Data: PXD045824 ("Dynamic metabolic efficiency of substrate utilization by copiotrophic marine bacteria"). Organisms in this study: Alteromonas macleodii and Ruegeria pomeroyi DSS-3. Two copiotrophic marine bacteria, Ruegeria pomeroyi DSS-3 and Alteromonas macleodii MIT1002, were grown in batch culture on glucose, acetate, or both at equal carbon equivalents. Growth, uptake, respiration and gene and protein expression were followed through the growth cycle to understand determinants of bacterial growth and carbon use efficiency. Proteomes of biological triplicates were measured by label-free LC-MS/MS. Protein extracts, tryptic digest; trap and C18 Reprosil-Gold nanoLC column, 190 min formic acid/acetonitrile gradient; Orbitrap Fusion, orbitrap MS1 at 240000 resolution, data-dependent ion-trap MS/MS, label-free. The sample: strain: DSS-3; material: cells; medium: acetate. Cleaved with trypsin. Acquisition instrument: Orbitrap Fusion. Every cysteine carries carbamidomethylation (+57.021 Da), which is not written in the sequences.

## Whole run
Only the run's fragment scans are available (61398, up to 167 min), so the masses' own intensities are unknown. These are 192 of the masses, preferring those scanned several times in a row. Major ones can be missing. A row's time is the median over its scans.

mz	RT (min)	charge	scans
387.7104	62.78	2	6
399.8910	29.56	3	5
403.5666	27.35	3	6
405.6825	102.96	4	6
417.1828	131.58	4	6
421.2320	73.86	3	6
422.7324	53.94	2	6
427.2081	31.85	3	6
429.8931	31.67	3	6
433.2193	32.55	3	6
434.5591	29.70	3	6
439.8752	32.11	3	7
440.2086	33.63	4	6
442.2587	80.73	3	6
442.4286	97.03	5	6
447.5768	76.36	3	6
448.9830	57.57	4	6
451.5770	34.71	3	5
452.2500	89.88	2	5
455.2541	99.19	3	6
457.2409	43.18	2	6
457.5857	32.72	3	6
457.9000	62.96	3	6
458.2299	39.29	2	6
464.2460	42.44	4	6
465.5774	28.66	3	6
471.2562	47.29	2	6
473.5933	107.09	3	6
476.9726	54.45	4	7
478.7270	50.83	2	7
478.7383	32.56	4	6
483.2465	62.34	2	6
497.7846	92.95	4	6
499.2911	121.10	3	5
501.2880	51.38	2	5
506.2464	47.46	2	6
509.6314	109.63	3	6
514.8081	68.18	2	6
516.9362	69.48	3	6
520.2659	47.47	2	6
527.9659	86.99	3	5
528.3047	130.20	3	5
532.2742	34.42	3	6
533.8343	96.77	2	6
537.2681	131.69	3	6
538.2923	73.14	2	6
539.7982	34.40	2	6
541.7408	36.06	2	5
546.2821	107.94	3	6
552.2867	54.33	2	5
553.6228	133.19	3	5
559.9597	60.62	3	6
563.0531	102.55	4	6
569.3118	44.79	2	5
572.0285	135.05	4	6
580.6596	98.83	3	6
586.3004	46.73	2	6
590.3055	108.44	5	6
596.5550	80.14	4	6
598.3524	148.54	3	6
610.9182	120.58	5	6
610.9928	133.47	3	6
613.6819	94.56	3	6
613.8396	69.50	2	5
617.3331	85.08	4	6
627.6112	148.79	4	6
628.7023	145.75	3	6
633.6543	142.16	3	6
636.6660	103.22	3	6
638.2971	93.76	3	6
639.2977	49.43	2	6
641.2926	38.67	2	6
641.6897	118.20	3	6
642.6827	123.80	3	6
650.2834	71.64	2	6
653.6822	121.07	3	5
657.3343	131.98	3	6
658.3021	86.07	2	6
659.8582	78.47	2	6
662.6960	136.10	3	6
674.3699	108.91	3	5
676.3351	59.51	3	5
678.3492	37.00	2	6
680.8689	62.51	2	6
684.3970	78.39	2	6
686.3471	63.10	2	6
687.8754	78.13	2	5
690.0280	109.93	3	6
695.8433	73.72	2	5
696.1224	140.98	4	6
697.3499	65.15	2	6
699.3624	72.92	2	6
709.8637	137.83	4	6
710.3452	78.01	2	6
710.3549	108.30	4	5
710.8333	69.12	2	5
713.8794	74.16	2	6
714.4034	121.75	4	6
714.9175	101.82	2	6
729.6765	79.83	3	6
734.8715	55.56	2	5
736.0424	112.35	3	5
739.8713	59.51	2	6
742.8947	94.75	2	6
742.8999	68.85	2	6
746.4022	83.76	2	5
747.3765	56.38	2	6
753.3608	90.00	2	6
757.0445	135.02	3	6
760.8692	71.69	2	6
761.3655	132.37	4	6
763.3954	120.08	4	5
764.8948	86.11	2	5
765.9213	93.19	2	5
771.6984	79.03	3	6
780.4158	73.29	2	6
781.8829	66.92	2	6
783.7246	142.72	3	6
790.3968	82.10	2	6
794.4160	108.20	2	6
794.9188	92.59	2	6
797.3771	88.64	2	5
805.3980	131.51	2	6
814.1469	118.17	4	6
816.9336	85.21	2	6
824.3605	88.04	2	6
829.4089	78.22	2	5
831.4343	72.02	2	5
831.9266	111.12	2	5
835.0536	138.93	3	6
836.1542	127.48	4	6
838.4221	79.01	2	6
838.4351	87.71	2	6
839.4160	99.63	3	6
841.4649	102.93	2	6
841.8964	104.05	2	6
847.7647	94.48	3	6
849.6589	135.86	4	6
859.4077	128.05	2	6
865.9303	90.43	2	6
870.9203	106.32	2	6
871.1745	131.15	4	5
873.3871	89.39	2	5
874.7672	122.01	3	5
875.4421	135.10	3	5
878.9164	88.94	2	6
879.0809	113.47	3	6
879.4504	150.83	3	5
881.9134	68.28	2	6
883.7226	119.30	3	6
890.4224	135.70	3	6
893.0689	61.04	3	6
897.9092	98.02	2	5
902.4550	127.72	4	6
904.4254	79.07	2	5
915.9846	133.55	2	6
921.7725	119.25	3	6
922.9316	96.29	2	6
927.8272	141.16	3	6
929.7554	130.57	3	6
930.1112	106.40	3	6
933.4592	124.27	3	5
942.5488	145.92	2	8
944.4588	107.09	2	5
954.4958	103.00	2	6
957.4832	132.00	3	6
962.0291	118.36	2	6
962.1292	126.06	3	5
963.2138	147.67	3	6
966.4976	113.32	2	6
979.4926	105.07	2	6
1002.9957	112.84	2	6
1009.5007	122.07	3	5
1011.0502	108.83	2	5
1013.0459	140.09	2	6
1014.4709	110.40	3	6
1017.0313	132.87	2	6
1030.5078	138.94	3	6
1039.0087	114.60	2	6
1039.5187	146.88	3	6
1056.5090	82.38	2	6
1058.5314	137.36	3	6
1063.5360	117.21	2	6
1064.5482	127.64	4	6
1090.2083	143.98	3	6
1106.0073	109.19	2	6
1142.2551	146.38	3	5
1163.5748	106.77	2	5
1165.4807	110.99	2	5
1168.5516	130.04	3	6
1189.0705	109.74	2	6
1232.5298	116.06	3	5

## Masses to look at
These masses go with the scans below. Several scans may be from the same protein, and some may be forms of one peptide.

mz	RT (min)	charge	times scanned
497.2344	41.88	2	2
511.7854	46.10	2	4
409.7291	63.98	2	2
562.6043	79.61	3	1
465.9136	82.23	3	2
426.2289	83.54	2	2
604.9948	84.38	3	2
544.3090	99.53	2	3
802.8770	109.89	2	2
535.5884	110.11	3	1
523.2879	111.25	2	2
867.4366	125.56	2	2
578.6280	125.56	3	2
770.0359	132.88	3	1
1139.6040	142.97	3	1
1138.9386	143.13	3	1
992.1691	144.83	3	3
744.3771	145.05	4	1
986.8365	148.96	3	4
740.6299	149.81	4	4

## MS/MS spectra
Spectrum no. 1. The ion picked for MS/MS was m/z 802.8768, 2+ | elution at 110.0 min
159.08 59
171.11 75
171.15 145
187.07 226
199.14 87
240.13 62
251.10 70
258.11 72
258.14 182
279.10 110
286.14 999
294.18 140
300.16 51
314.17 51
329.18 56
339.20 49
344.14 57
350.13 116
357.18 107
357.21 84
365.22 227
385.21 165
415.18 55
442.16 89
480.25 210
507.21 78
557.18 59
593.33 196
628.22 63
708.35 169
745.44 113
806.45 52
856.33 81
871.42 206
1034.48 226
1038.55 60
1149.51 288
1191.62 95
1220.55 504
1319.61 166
Peak labels:
159.08 a2
171.11 int VA
171.15 int VV-CO
187.07 b2
199.14 int VV
251.10 int DY-CO
258.14 a3
279.10 int DY
286.14 b3
294.18 y2
300.16 int LDA
314.17 int DVV
344.14 int DLD
350.13 int ADY
357.21 a4
365.22 y3
385.21 b4
415.18 int DLDA
442.16 int DYY
480.25 y4
507.21 int YDLD
557.18 int DYYD
593.33 y5
708.35 y6
871.42 y7
1034.48 y8
1149.51 y9
1220.55 y10
1319.61 y11
Possible sequences:
1) ADVVADYYDLDAFK, probability 99%

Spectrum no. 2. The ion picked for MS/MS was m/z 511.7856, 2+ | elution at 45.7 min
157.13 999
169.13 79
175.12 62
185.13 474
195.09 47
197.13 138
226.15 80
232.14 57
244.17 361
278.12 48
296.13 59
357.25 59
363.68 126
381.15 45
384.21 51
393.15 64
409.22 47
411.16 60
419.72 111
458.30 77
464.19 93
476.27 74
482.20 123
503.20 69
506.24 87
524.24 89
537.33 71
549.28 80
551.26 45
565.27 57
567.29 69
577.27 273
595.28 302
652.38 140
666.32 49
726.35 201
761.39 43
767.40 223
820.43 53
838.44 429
Peak labels:
157.13 a2
185.13 b2
195.09 int GH
226.15 y2-H2O
244.17 y2
278.12 int GHT-H2O
296.13 int GHT
357.25 y3
381.15 int ADGH
384.21 y7++
409.22 int GHTL
411.16 int DGHT
419.72 y8++
458.30 y4
476.27 y9++
565.27 b6
652.38 y6
666.32 b7
761.39 b8-H2O
767.40 y7
820.43 y8-H2O
838.44 y8
Possible sequences:
1) ALADGHTLPK, probability 99%

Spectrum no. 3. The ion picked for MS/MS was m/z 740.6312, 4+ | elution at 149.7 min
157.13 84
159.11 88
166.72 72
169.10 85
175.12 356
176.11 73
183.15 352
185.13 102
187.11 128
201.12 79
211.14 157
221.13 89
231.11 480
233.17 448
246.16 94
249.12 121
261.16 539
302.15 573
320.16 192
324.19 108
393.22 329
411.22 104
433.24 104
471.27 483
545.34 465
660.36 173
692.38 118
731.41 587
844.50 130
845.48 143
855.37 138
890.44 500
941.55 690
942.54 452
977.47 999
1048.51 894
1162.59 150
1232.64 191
Peak labels:
175.12 y1
233.17 a2
261.16 b2
471.27 y9++
545.34 y5
660.36 y6
731.41 y7
844.50 y8
941.55 y9
Possible sequences:
1) IFVDSVDTTLDHIGELMMPLADGVITR with an M+1 precursor, probability 90%

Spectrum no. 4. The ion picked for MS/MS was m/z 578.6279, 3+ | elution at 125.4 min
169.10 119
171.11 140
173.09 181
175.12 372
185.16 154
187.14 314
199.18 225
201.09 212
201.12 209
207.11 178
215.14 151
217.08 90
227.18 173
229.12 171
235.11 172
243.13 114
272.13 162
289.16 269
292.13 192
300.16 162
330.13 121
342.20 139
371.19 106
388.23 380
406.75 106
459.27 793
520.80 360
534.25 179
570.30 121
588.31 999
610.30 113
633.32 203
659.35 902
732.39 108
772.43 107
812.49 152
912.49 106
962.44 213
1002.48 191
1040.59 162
Peak labels:
171.11 int GL
173.09 int AE-CO
175.12 y1
201.09 int AE
201.12 int EV-CO
207.11 a2
215.14 int LE-CO
229.12 int EV
235.11 b2
243.13 int LE
272.13 y2-NH3
289.16 y2
292.13 b3
300.16 int GLE
330.13 int VDD
342.20 int LEV
371.19 int AGLE
388.23 y3
459.27 y4
534.25 b5
570.30 y5-H2O
588.31 y5
633.32 b6
659.35 y6
732.39 b7
772.43 y7
962.44 b9
1002.48 y9
Possible sequences:
1) YAGLEVVDDLAEAVNR, probability 99%

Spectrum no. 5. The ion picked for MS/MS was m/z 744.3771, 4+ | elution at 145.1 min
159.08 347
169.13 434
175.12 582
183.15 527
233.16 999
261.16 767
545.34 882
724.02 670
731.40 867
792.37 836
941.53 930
Peak labels:
175.12 y1
233.16 a2
261.16 b2
545.34 y5
731.40 y7
941.53 y9
Possible sequences:
1) IFVDSVDTTLDHIGELMM[+15.9949]PLADGVITR, probability 30%
2) IFVDSVDTTLDHIGELM[+15.9949]MPLADGVITR, probability 30%
3) something else, probability 40%

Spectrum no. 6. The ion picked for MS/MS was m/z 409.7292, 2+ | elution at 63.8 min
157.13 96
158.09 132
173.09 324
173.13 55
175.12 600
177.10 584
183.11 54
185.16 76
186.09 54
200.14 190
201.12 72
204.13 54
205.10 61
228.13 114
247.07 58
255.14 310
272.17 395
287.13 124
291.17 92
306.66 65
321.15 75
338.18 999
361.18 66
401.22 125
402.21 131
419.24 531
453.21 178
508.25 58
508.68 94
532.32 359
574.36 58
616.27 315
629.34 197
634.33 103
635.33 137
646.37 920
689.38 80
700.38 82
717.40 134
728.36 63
Peak labels:
158.09 y1-NH3
173.09 b2
175.12 y1
186.09 int AN
200.14 int NI-CO
228.13 int NI
255.14 y2-NH3
272.17 y2
287.13 b3
401.22 precursor-NH3++
402.21 y3-NH3
419.24 y3
532.32 y4
629.34 y5-NH3
646.37 y5
700.38 y6-NH3
717.40 y6
Possible sequences:
1) TANIFPR, probability 99%

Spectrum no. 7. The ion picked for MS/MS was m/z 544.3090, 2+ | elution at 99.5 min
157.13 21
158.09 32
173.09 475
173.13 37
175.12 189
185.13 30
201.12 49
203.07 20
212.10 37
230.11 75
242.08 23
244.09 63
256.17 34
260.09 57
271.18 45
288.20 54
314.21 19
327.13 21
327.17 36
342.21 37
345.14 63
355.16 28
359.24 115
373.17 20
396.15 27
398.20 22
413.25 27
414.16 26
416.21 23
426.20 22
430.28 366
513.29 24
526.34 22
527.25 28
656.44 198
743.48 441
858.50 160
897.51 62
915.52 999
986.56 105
Peak labels:
157.13 int LA-CO
158.09 y1-NH3
173.09 b2
173.13 int SL-CO
175.12 y1
185.13 int LA
201.12 int SL
203.07 int DS
212.10 b3-H2O
230.11 b3
242.08 int GDS-H2O
244.09 int AGD
256.17 int LAA
260.09 int GDS
271.18 y2-NH3
288.20 y2
314.21 int SLL
327.13 b4-H2O
342.21 y3-NH3
345.14 b4
359.24 y3
373.17 int GDSL
413.25 y4-NH3
414.16 b5-H2O
430.28 y4
526.34 y5-NH3
527.25 b6-H2O
656.44 y6
743.48 y7
858.50 y8
897.51 y9-H2O
915.52 y9
986.56 y10
Possible sequences:
1) TAGDSLLAALR, probability 99%

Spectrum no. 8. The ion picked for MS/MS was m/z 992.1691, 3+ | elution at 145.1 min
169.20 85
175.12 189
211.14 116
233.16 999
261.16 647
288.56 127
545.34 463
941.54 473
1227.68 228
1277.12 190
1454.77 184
Peak labels:
175.12 y1
211.14 int PL
233.16 a2
261.16 b2
545.34 y5
941.54 y9
1454.77 y14-CH4SO
Possible sequences:
1) IFVDSVDTTLDHIGELMM[+15.9949]PLADGVITR, probability 30%
2) IFVDSVDTTLDHIGELM[+15.9949]MPLADGVITR, probability 30%
3) something else, probability 40%

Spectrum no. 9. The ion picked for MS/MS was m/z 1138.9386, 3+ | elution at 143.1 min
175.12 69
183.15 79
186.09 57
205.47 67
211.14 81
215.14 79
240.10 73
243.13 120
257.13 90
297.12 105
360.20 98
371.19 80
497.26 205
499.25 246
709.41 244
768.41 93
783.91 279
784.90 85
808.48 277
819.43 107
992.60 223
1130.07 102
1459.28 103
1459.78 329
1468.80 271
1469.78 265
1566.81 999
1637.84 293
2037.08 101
Peak labels:
175.12 y1
183.15 int PL-CO
186.09 int QG
211.14 int PL
215.14 a2
243.13 b2
257.13 int QGA
360.20 y3
371.19 b3
497.26 y4
499.25 b5
709.41 y6
783.91 y14++
808.48 y7
819.43 y15++
992.60 y9
1566.81 y14
1637.84 y15
Possible sequences:
1) LEQGAPLLSDELLGDILAPTCTDALVVLHQGR, probability 90%

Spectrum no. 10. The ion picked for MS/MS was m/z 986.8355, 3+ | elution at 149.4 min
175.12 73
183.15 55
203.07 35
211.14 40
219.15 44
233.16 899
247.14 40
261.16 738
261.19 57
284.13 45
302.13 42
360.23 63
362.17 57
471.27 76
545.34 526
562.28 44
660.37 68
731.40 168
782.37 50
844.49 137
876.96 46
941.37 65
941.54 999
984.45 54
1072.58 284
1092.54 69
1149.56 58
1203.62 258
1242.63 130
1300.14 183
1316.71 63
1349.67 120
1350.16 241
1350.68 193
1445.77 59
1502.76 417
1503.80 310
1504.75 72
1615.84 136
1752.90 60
Peak labels:
175.12 y1
183.15 int PL-CO
203.07 int DS
211.14 int PL
219.15 int FV-CO
233.16 a2
247.14 int FV
261.16 b2
284.13 int VDS-H2O
302.13 int VDS
360.23 b3
362.17 int FVD
471.27 y9++
545.34 y5
562.28 b5
660.37 y6
731.40 y7
844.49 y8
876.96 y16++
941.54 y9
1072.58 y10
1149.56 y21++
1203.62 y11
1242.63 y23++
1300.14 y24++
1316.71 y12
1349.67 y25++
1350.16 y25++ isotope
1502.76 y14
1615.84 y15
1752.90 y16
Possible sequences:
1) IFVDSVDTTLDHIGELMMPLADGVITR, probability 99%

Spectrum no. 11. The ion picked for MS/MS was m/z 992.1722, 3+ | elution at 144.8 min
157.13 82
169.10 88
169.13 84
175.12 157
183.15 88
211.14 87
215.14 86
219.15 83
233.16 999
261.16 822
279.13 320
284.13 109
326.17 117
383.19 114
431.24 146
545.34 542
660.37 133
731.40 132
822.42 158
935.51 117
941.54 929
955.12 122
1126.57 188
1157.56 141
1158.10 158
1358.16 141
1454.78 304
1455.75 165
Peak labels:
175.12 y1
183.15 int PL-CO
211.14 int PL
215.14 int TL
233.16 a2
261.16 b2
545.34 y5
660.37 y6
731.40 y7
941.54 y9
1157.56 y21++
Possible sequences:
1) IFVDSVDTTLDHIGELMM[+15.9949]PLADGVITR, probability 45%
2) IFVDSVDTTLDHIGELM[+15.9949]MPLADGVITR, probability 45%

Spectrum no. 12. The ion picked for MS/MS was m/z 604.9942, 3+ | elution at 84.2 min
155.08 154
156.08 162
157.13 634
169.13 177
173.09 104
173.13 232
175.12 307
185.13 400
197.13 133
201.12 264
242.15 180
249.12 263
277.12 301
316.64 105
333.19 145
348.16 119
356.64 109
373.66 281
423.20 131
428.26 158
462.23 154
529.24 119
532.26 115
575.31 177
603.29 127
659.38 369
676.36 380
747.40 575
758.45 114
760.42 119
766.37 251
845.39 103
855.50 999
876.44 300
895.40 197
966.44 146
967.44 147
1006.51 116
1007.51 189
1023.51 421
Peak labels:
175.12 y1
373.66 b7++
423.20 b8++
428.26 y8++
659.38 y6
758.45 y7
845.39 b8
855.50 y8
Possible sequences:
1) NPDNPAHVIPVGQVLSR, probability 90%

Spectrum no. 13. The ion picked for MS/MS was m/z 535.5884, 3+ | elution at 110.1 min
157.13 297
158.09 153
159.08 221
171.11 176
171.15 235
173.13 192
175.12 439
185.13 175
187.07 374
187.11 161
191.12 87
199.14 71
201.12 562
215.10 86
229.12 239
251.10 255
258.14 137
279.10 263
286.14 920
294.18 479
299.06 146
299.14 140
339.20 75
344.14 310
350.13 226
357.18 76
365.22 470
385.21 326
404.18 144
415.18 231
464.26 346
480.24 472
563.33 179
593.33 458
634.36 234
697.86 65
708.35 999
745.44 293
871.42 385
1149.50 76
The same neutral mass as scan 1, in a different charge state and at about the same time. The peaks in common include that scan's b3, b4, y2, y3, y4, y5, y6 and y7.
Peak labels:
159.08 a2
171.11 int VA
171.15 int VV-CO
187.07 b2
187.11 int DV-CO
199.14 int VV
201.12 int DL-CO
215.10 int DV
229.12 int DL
251.10 int DY-CO
258.14 a3
279.10 int DY
286.14 b3
294.18 y2
344.14 int DLD
350.13 int ADY
365.22 y3
385.21 b4
415.18 int DLDA
480.24 y4
593.33 y5
708.35 y6
871.42 y7
Possible sequences:
1) ADVVADYYDLDAFK, probability 99%

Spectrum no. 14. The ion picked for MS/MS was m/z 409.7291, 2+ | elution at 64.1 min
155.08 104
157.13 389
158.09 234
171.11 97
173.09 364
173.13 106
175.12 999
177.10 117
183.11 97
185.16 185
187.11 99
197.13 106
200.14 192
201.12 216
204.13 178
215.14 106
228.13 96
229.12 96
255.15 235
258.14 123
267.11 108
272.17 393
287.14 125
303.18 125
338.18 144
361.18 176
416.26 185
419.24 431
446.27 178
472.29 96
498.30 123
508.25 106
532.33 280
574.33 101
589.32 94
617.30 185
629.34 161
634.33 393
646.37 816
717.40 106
The same precursor as scan 6 and at about the same time. Recurring here: scan 6's b2, b3, y1, y2, y3, y4, y5 and y6.
Peak labels:
155.08 b2-H2O
158.09 y1-NH3
173.09 b2
175.12 y1
200.14 int NI-CO
228.13 int NI
255.15 y2-NH3
272.17 y2
287.14 b3
419.24 y3
532.33 y4
629.34 y5-NH3
646.37 y5
717.40 y6
Possible sequences:
1) TANIFPR, probability 99%

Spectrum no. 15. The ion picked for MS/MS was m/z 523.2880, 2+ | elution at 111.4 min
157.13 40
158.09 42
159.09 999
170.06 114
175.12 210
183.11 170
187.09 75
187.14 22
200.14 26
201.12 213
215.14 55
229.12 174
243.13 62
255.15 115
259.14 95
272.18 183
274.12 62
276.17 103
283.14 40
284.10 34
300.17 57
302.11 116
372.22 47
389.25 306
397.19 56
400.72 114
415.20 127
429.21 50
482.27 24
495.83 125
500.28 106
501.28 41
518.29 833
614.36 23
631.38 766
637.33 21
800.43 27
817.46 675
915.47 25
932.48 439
Peak labels:
158.09 y1-NH3
159.09 Imm-W
175.12 y1
187.14 int LT-CO
201.12 a2
215.14 int LT
229.12 b2
243.13 int LE
259.14 y2-NH3
272.18 int WL-CO
274.12 int DW-CO
276.17 y2
300.17 int WL
302.11 int DW
372.22 y3-NH3
389.25 y3
397.19 b3-H2O
400.72 y6-NH3++
415.20 b3
429.21 int WLE
500.28 y4-H2O
518.29 y4
614.36 y5-NH3
631.38 y5
800.43 y6-NH3
817.46 y6
932.48 y7
Possible sequences:
1) LDWLELTR, probability 99%

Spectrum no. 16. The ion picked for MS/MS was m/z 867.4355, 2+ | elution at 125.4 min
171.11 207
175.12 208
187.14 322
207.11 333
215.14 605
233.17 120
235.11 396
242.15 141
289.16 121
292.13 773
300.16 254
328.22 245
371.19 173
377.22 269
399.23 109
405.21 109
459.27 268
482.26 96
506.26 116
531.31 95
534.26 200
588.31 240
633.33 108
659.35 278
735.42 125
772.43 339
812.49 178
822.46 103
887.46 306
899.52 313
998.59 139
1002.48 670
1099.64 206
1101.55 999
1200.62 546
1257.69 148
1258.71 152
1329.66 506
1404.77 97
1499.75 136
The same neutral mass as scan 4, at another charge and at about the same time. The peaks in common include that scan's b6, y1, y2, y4, y5, y6, y7 and y9.
Peak labels:
171.11 int GL
175.12 y1
207.11 a2
235.11 b2
242.15 int AGL
289.16 y2
292.13 b3
300.16 int GLE
371.19 int AGLE
377.22 a4
399.23 int GLEV
405.21 b4
459.27 y4
506.26 a5
534.26 b5
588.31 y5
633.33 b6
659.35 y6
772.43 y7
887.46 y8
1002.48 y9
1101.55 y10
1200.62 y11
1329.66 y12
Possible sequences:
1) YAGLEVVDDLAEAVNR, probability 99%
Further peaks fit a co-eluting peptide: TLLFSATVSPAIAELAK, charge 2, m/z 866.50; its peaks: b2 215.14, b3 328.22, y5 531.31, y8 812.49, y9 899.52, y10 998.59, y11 1099.64, y14 1404.77

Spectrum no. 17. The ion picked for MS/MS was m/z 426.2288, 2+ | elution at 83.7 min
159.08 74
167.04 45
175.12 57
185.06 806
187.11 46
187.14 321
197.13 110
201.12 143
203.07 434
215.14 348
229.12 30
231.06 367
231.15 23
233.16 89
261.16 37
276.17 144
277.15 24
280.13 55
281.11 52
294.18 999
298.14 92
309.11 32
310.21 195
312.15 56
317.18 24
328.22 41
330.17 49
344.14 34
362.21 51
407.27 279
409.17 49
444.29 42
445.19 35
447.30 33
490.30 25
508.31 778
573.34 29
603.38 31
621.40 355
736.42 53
Peak labels:
187.14 int IT-CO
197.13 int IT-H2O
201.12 int DI-CO
203.07 a2
215.14 int IT
229.12 int DI
231.06 b2
233.16 int LF-CO
261.16 int LF
276.17 y2-H2O
294.18 y2
310.21 int ITL-H2O
312.15 int DIT-H2O
328.22 int ITL
330.17 int DIT
344.14 b3
362.21 int TLF
407.27 y3
445.19 b4
490.30 y4-H2O
508.31 y4
603.38 y5-H2O
621.40 y5
736.42 y6
Possible sequences:
1) DDITLFK, probability 99%

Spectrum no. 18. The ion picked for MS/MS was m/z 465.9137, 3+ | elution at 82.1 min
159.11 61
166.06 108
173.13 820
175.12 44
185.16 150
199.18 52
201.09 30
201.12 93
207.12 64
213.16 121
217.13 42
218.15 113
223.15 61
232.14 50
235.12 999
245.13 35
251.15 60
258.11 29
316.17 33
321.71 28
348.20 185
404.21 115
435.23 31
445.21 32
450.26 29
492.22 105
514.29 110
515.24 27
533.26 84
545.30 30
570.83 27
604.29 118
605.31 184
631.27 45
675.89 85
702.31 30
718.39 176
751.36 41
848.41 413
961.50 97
Peak labels:
173.13 a2
201.12 b2
218.15 y2
258.11 int AEG
316.17 int PFA
348.20 int IPH
404.21 y4
435.23 b4
445.21 int PFAE
515.24 y5-H2O
533.26 y5
604.29 y6
631.27 int PFAEGE
751.36 y7
848.41 y8
961.50 y9
Possible sequences:
1) SIPHIPFAEGEAK, probability 99%

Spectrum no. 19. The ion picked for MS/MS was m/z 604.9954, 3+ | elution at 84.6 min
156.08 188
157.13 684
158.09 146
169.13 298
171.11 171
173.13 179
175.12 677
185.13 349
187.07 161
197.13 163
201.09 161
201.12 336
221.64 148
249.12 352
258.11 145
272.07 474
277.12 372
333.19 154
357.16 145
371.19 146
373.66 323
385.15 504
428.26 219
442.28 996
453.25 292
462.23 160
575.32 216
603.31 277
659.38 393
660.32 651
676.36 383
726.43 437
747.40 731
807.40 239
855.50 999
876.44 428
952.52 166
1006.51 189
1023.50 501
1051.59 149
Same precursor as scan 12 and at about the same time. Shared peaks include that scan's b7++, y1, y6, y8 and y8++.
Peak labels:
158.09 y1-NH3
175.12 y1
373.66 b7++
428.26 y8++
659.38 y6
855.50 y8
Possible sequences:
1) NPDNPAHVIPVGQVLSR, probability 90%

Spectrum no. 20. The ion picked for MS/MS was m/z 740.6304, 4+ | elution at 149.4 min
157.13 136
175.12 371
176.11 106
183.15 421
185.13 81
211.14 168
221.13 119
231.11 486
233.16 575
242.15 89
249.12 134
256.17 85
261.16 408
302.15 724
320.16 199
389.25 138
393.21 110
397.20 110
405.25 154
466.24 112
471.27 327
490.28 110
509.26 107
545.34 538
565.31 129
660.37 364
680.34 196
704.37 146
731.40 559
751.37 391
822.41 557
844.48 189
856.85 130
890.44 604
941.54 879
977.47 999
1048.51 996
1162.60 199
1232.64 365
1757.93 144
Peak labels:
175.12 y1
233.16 a2
261.16 b2
389.25 y3
397.20 int PLAD
471.27 y9++
545.34 y5
660.37 y6
731.40 y7
844.48 y8
941.54 y9
Possible sequences:
1) IFVDSVDTTLDHIGELMMPLADGVITR with an M+1 precursor, probability 90%

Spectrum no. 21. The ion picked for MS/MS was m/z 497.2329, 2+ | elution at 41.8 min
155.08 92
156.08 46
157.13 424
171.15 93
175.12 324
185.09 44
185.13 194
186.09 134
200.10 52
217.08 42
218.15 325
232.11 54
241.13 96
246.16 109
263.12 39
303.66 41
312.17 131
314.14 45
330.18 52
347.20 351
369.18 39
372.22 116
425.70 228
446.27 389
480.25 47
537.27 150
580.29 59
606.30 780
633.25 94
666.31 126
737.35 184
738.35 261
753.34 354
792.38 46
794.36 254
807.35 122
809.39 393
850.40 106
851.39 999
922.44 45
Peak labels:
175.12 y1
186.09 int AGG
200.10 b3
246.16 y2
303.66 y5++
330.18 y3-NH3
347.20 y3
369.18 y6++
446.27 y4
606.30 y5
737.35 y6
794.36 y7
851.39 y8
Possible sequences:
1) AAGGMCVTAR, probability 99%

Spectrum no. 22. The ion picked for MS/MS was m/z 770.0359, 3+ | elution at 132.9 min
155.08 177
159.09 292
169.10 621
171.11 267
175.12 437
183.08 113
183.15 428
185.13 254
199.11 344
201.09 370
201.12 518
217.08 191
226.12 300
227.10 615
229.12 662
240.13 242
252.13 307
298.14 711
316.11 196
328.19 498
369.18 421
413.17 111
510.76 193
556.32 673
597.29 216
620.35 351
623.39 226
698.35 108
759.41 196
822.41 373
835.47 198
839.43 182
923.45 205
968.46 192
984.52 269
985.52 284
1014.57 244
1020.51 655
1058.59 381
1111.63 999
Peak labels:
159.09 Imm-W
175.12 y1
201.12 a2
229.12 b2
316.11 int EAD
328.19 b3
413.17 int EADP
510.76 y10++
620.35 y6
822.41 y8
923.45 y9
1020.51 y10
Possible sequences:
1) DLVVAWMASEADPTSDGAFGLR, probability 90%
Further peaks fit a co-eluting peptide: LAAFQVEPQPIPPGSLMQLIR, charge 3, m/z 769.09; its peaks: b2 185.13, b7 759.41, b9 984.52, y9 1014.57, y10 1111.63

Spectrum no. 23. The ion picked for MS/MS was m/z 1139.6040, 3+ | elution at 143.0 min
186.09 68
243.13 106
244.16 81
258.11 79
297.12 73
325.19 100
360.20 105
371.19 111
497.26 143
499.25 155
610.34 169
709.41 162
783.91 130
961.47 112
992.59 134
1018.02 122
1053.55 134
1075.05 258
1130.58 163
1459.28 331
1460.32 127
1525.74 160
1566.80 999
Peak labels:
186.09 int QG
243.13 b2
258.11 int EQ
360.20 y3
371.19 b3
497.26 y4
499.25 b5
610.34 y5
709.41 y6
783.91 y14++
992.59 y9
1566.80 y14
Possible sequences:
1) LEQGAPLLSDELLGDILAPTCTDALVVLHQGR with an M+2 precursor, probability 90%

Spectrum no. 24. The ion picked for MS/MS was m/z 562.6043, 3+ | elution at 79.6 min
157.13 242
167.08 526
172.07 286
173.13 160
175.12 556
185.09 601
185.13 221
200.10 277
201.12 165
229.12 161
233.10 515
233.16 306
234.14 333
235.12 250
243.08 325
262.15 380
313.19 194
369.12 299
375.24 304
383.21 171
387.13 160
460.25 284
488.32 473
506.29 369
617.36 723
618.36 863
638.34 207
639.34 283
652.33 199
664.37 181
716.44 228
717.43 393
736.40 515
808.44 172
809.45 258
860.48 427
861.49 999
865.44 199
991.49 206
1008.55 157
Peak labels:
172.07 b2
234.14 y2
506.29 y9++
664.37 y6
Possible sequences:
1) NGMGAEDPHILMSVSK, probability 90%

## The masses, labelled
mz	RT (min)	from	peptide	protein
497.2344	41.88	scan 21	AAGGMCVTAR	Beta-lactamase, putative (Q5LMC8)
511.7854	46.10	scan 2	ALADGHTLPK	Ornithine cyclodeaminase/mu-crystallin family protein (Q5LLV0)
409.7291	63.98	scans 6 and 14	TANIFPR	Ornithine cyclodeaminase/mu-crystallin family protein (Q5LLV0)
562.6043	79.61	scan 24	NGMGAEDPHILMSVSK	Beta-lactamase, putative (Q5LMC8)
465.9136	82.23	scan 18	SIPHIPFAEGEAK	Ornithine cyclodeaminase/mu-crystallin family protein (Q5LLV0)
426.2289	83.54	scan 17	DDITLFK	Ornithine cyclodeaminase/mu-crystallin family protein (Q5LLV0)
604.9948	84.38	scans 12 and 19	NPDNPAHVIPVGQVLSR	SGNH/GDSL hydrolase family protein (Q5LV57)
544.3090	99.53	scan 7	TAGDSLLAALR	Ornithine cyclodeaminase/mu-crystallin family protein (Q5LLV0)
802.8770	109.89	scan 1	ADVVADYYDLDAFK	Ornithine cyclodeaminase/mu-crystallin family protein (Q5LLV0)
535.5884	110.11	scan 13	ADVVADYYDLDAFK	Ornithine cyclodeaminase/mu-crystallin family protein (Q5LLV0)
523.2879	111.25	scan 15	LDWLELTR	Ornithine cyclodeaminase/mu-crystallin family protein (Q5LLV0)
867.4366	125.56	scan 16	YAGLEVVDDLAEAVNR	Ornithine cyclodeaminase/mu-crystallin family protein (Q5LLV0)
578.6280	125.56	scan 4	YAGLEVVDDLAEAVNR	Ornithine cyclodeaminase/mu-crystallin family protein (Q5LLV0)
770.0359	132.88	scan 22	DLVVAWMASEADPTSDGAFGLR	Beta-lactamase, putative (Q5LMC8)
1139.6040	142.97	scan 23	LEQGAPLLSDELLGDILAPTCTDALVVLHQGR with an M+2 precursor	Beta-lactamase, putative (Q5LMC8)
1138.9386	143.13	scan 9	LEQGAPLLSDELLGDILAPTCTDALVVLHQGR	Beta-lactamase, putative (Q5LMC8)
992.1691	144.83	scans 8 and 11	IFVDSVDTTLDHIGELMM[+15.9949]PLADGVITR (site uncertain)	Ornithine cyclodeaminase/mu-crystallin family protein (Q5LLV0)
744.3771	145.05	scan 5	IFVDSVDTTLDHIGELMM[+15.9949]PLADGVITR (only a guess)	Ornithine cyclodeaminase/mu-crystallin family protein (Q5LLV0), if the peptide is right
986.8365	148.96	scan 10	IFVDSVDTTLDHIGELMMPLADGVITR	Ornithine cyclodeaminase/mu-crystallin family protein (Q5LLV0)
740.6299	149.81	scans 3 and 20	IFVDSVDTTLDHIGELMMPLADGVITR with an M+1 precursor	Ornithine cyclodeaminase/mu-crystallin family protein (Q5LLV0)

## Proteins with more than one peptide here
- Scans 1, 2, 3, 4, 6, 7, 10, 11, 13, 14, 15, 16, 17, 18 and 20: 9 peptides of Ornithine cyclodeaminase/mu-crystallin family protein (SPO3821, Q5LLV0). These scans cover residues 2-32, 63-69, 106-116, 167-182, 231-271 and 275-281 of its 302 residues. Scans 5 and 8 may belong here too.
- Scans 9, 21, 22, 23 and 24: 4 peptides of Beta-lactamase, putative (SPO3636, Q5LMC8). These scans cover residues 52-83, 91-106, 259-268 and 354-375 of its 386 residues.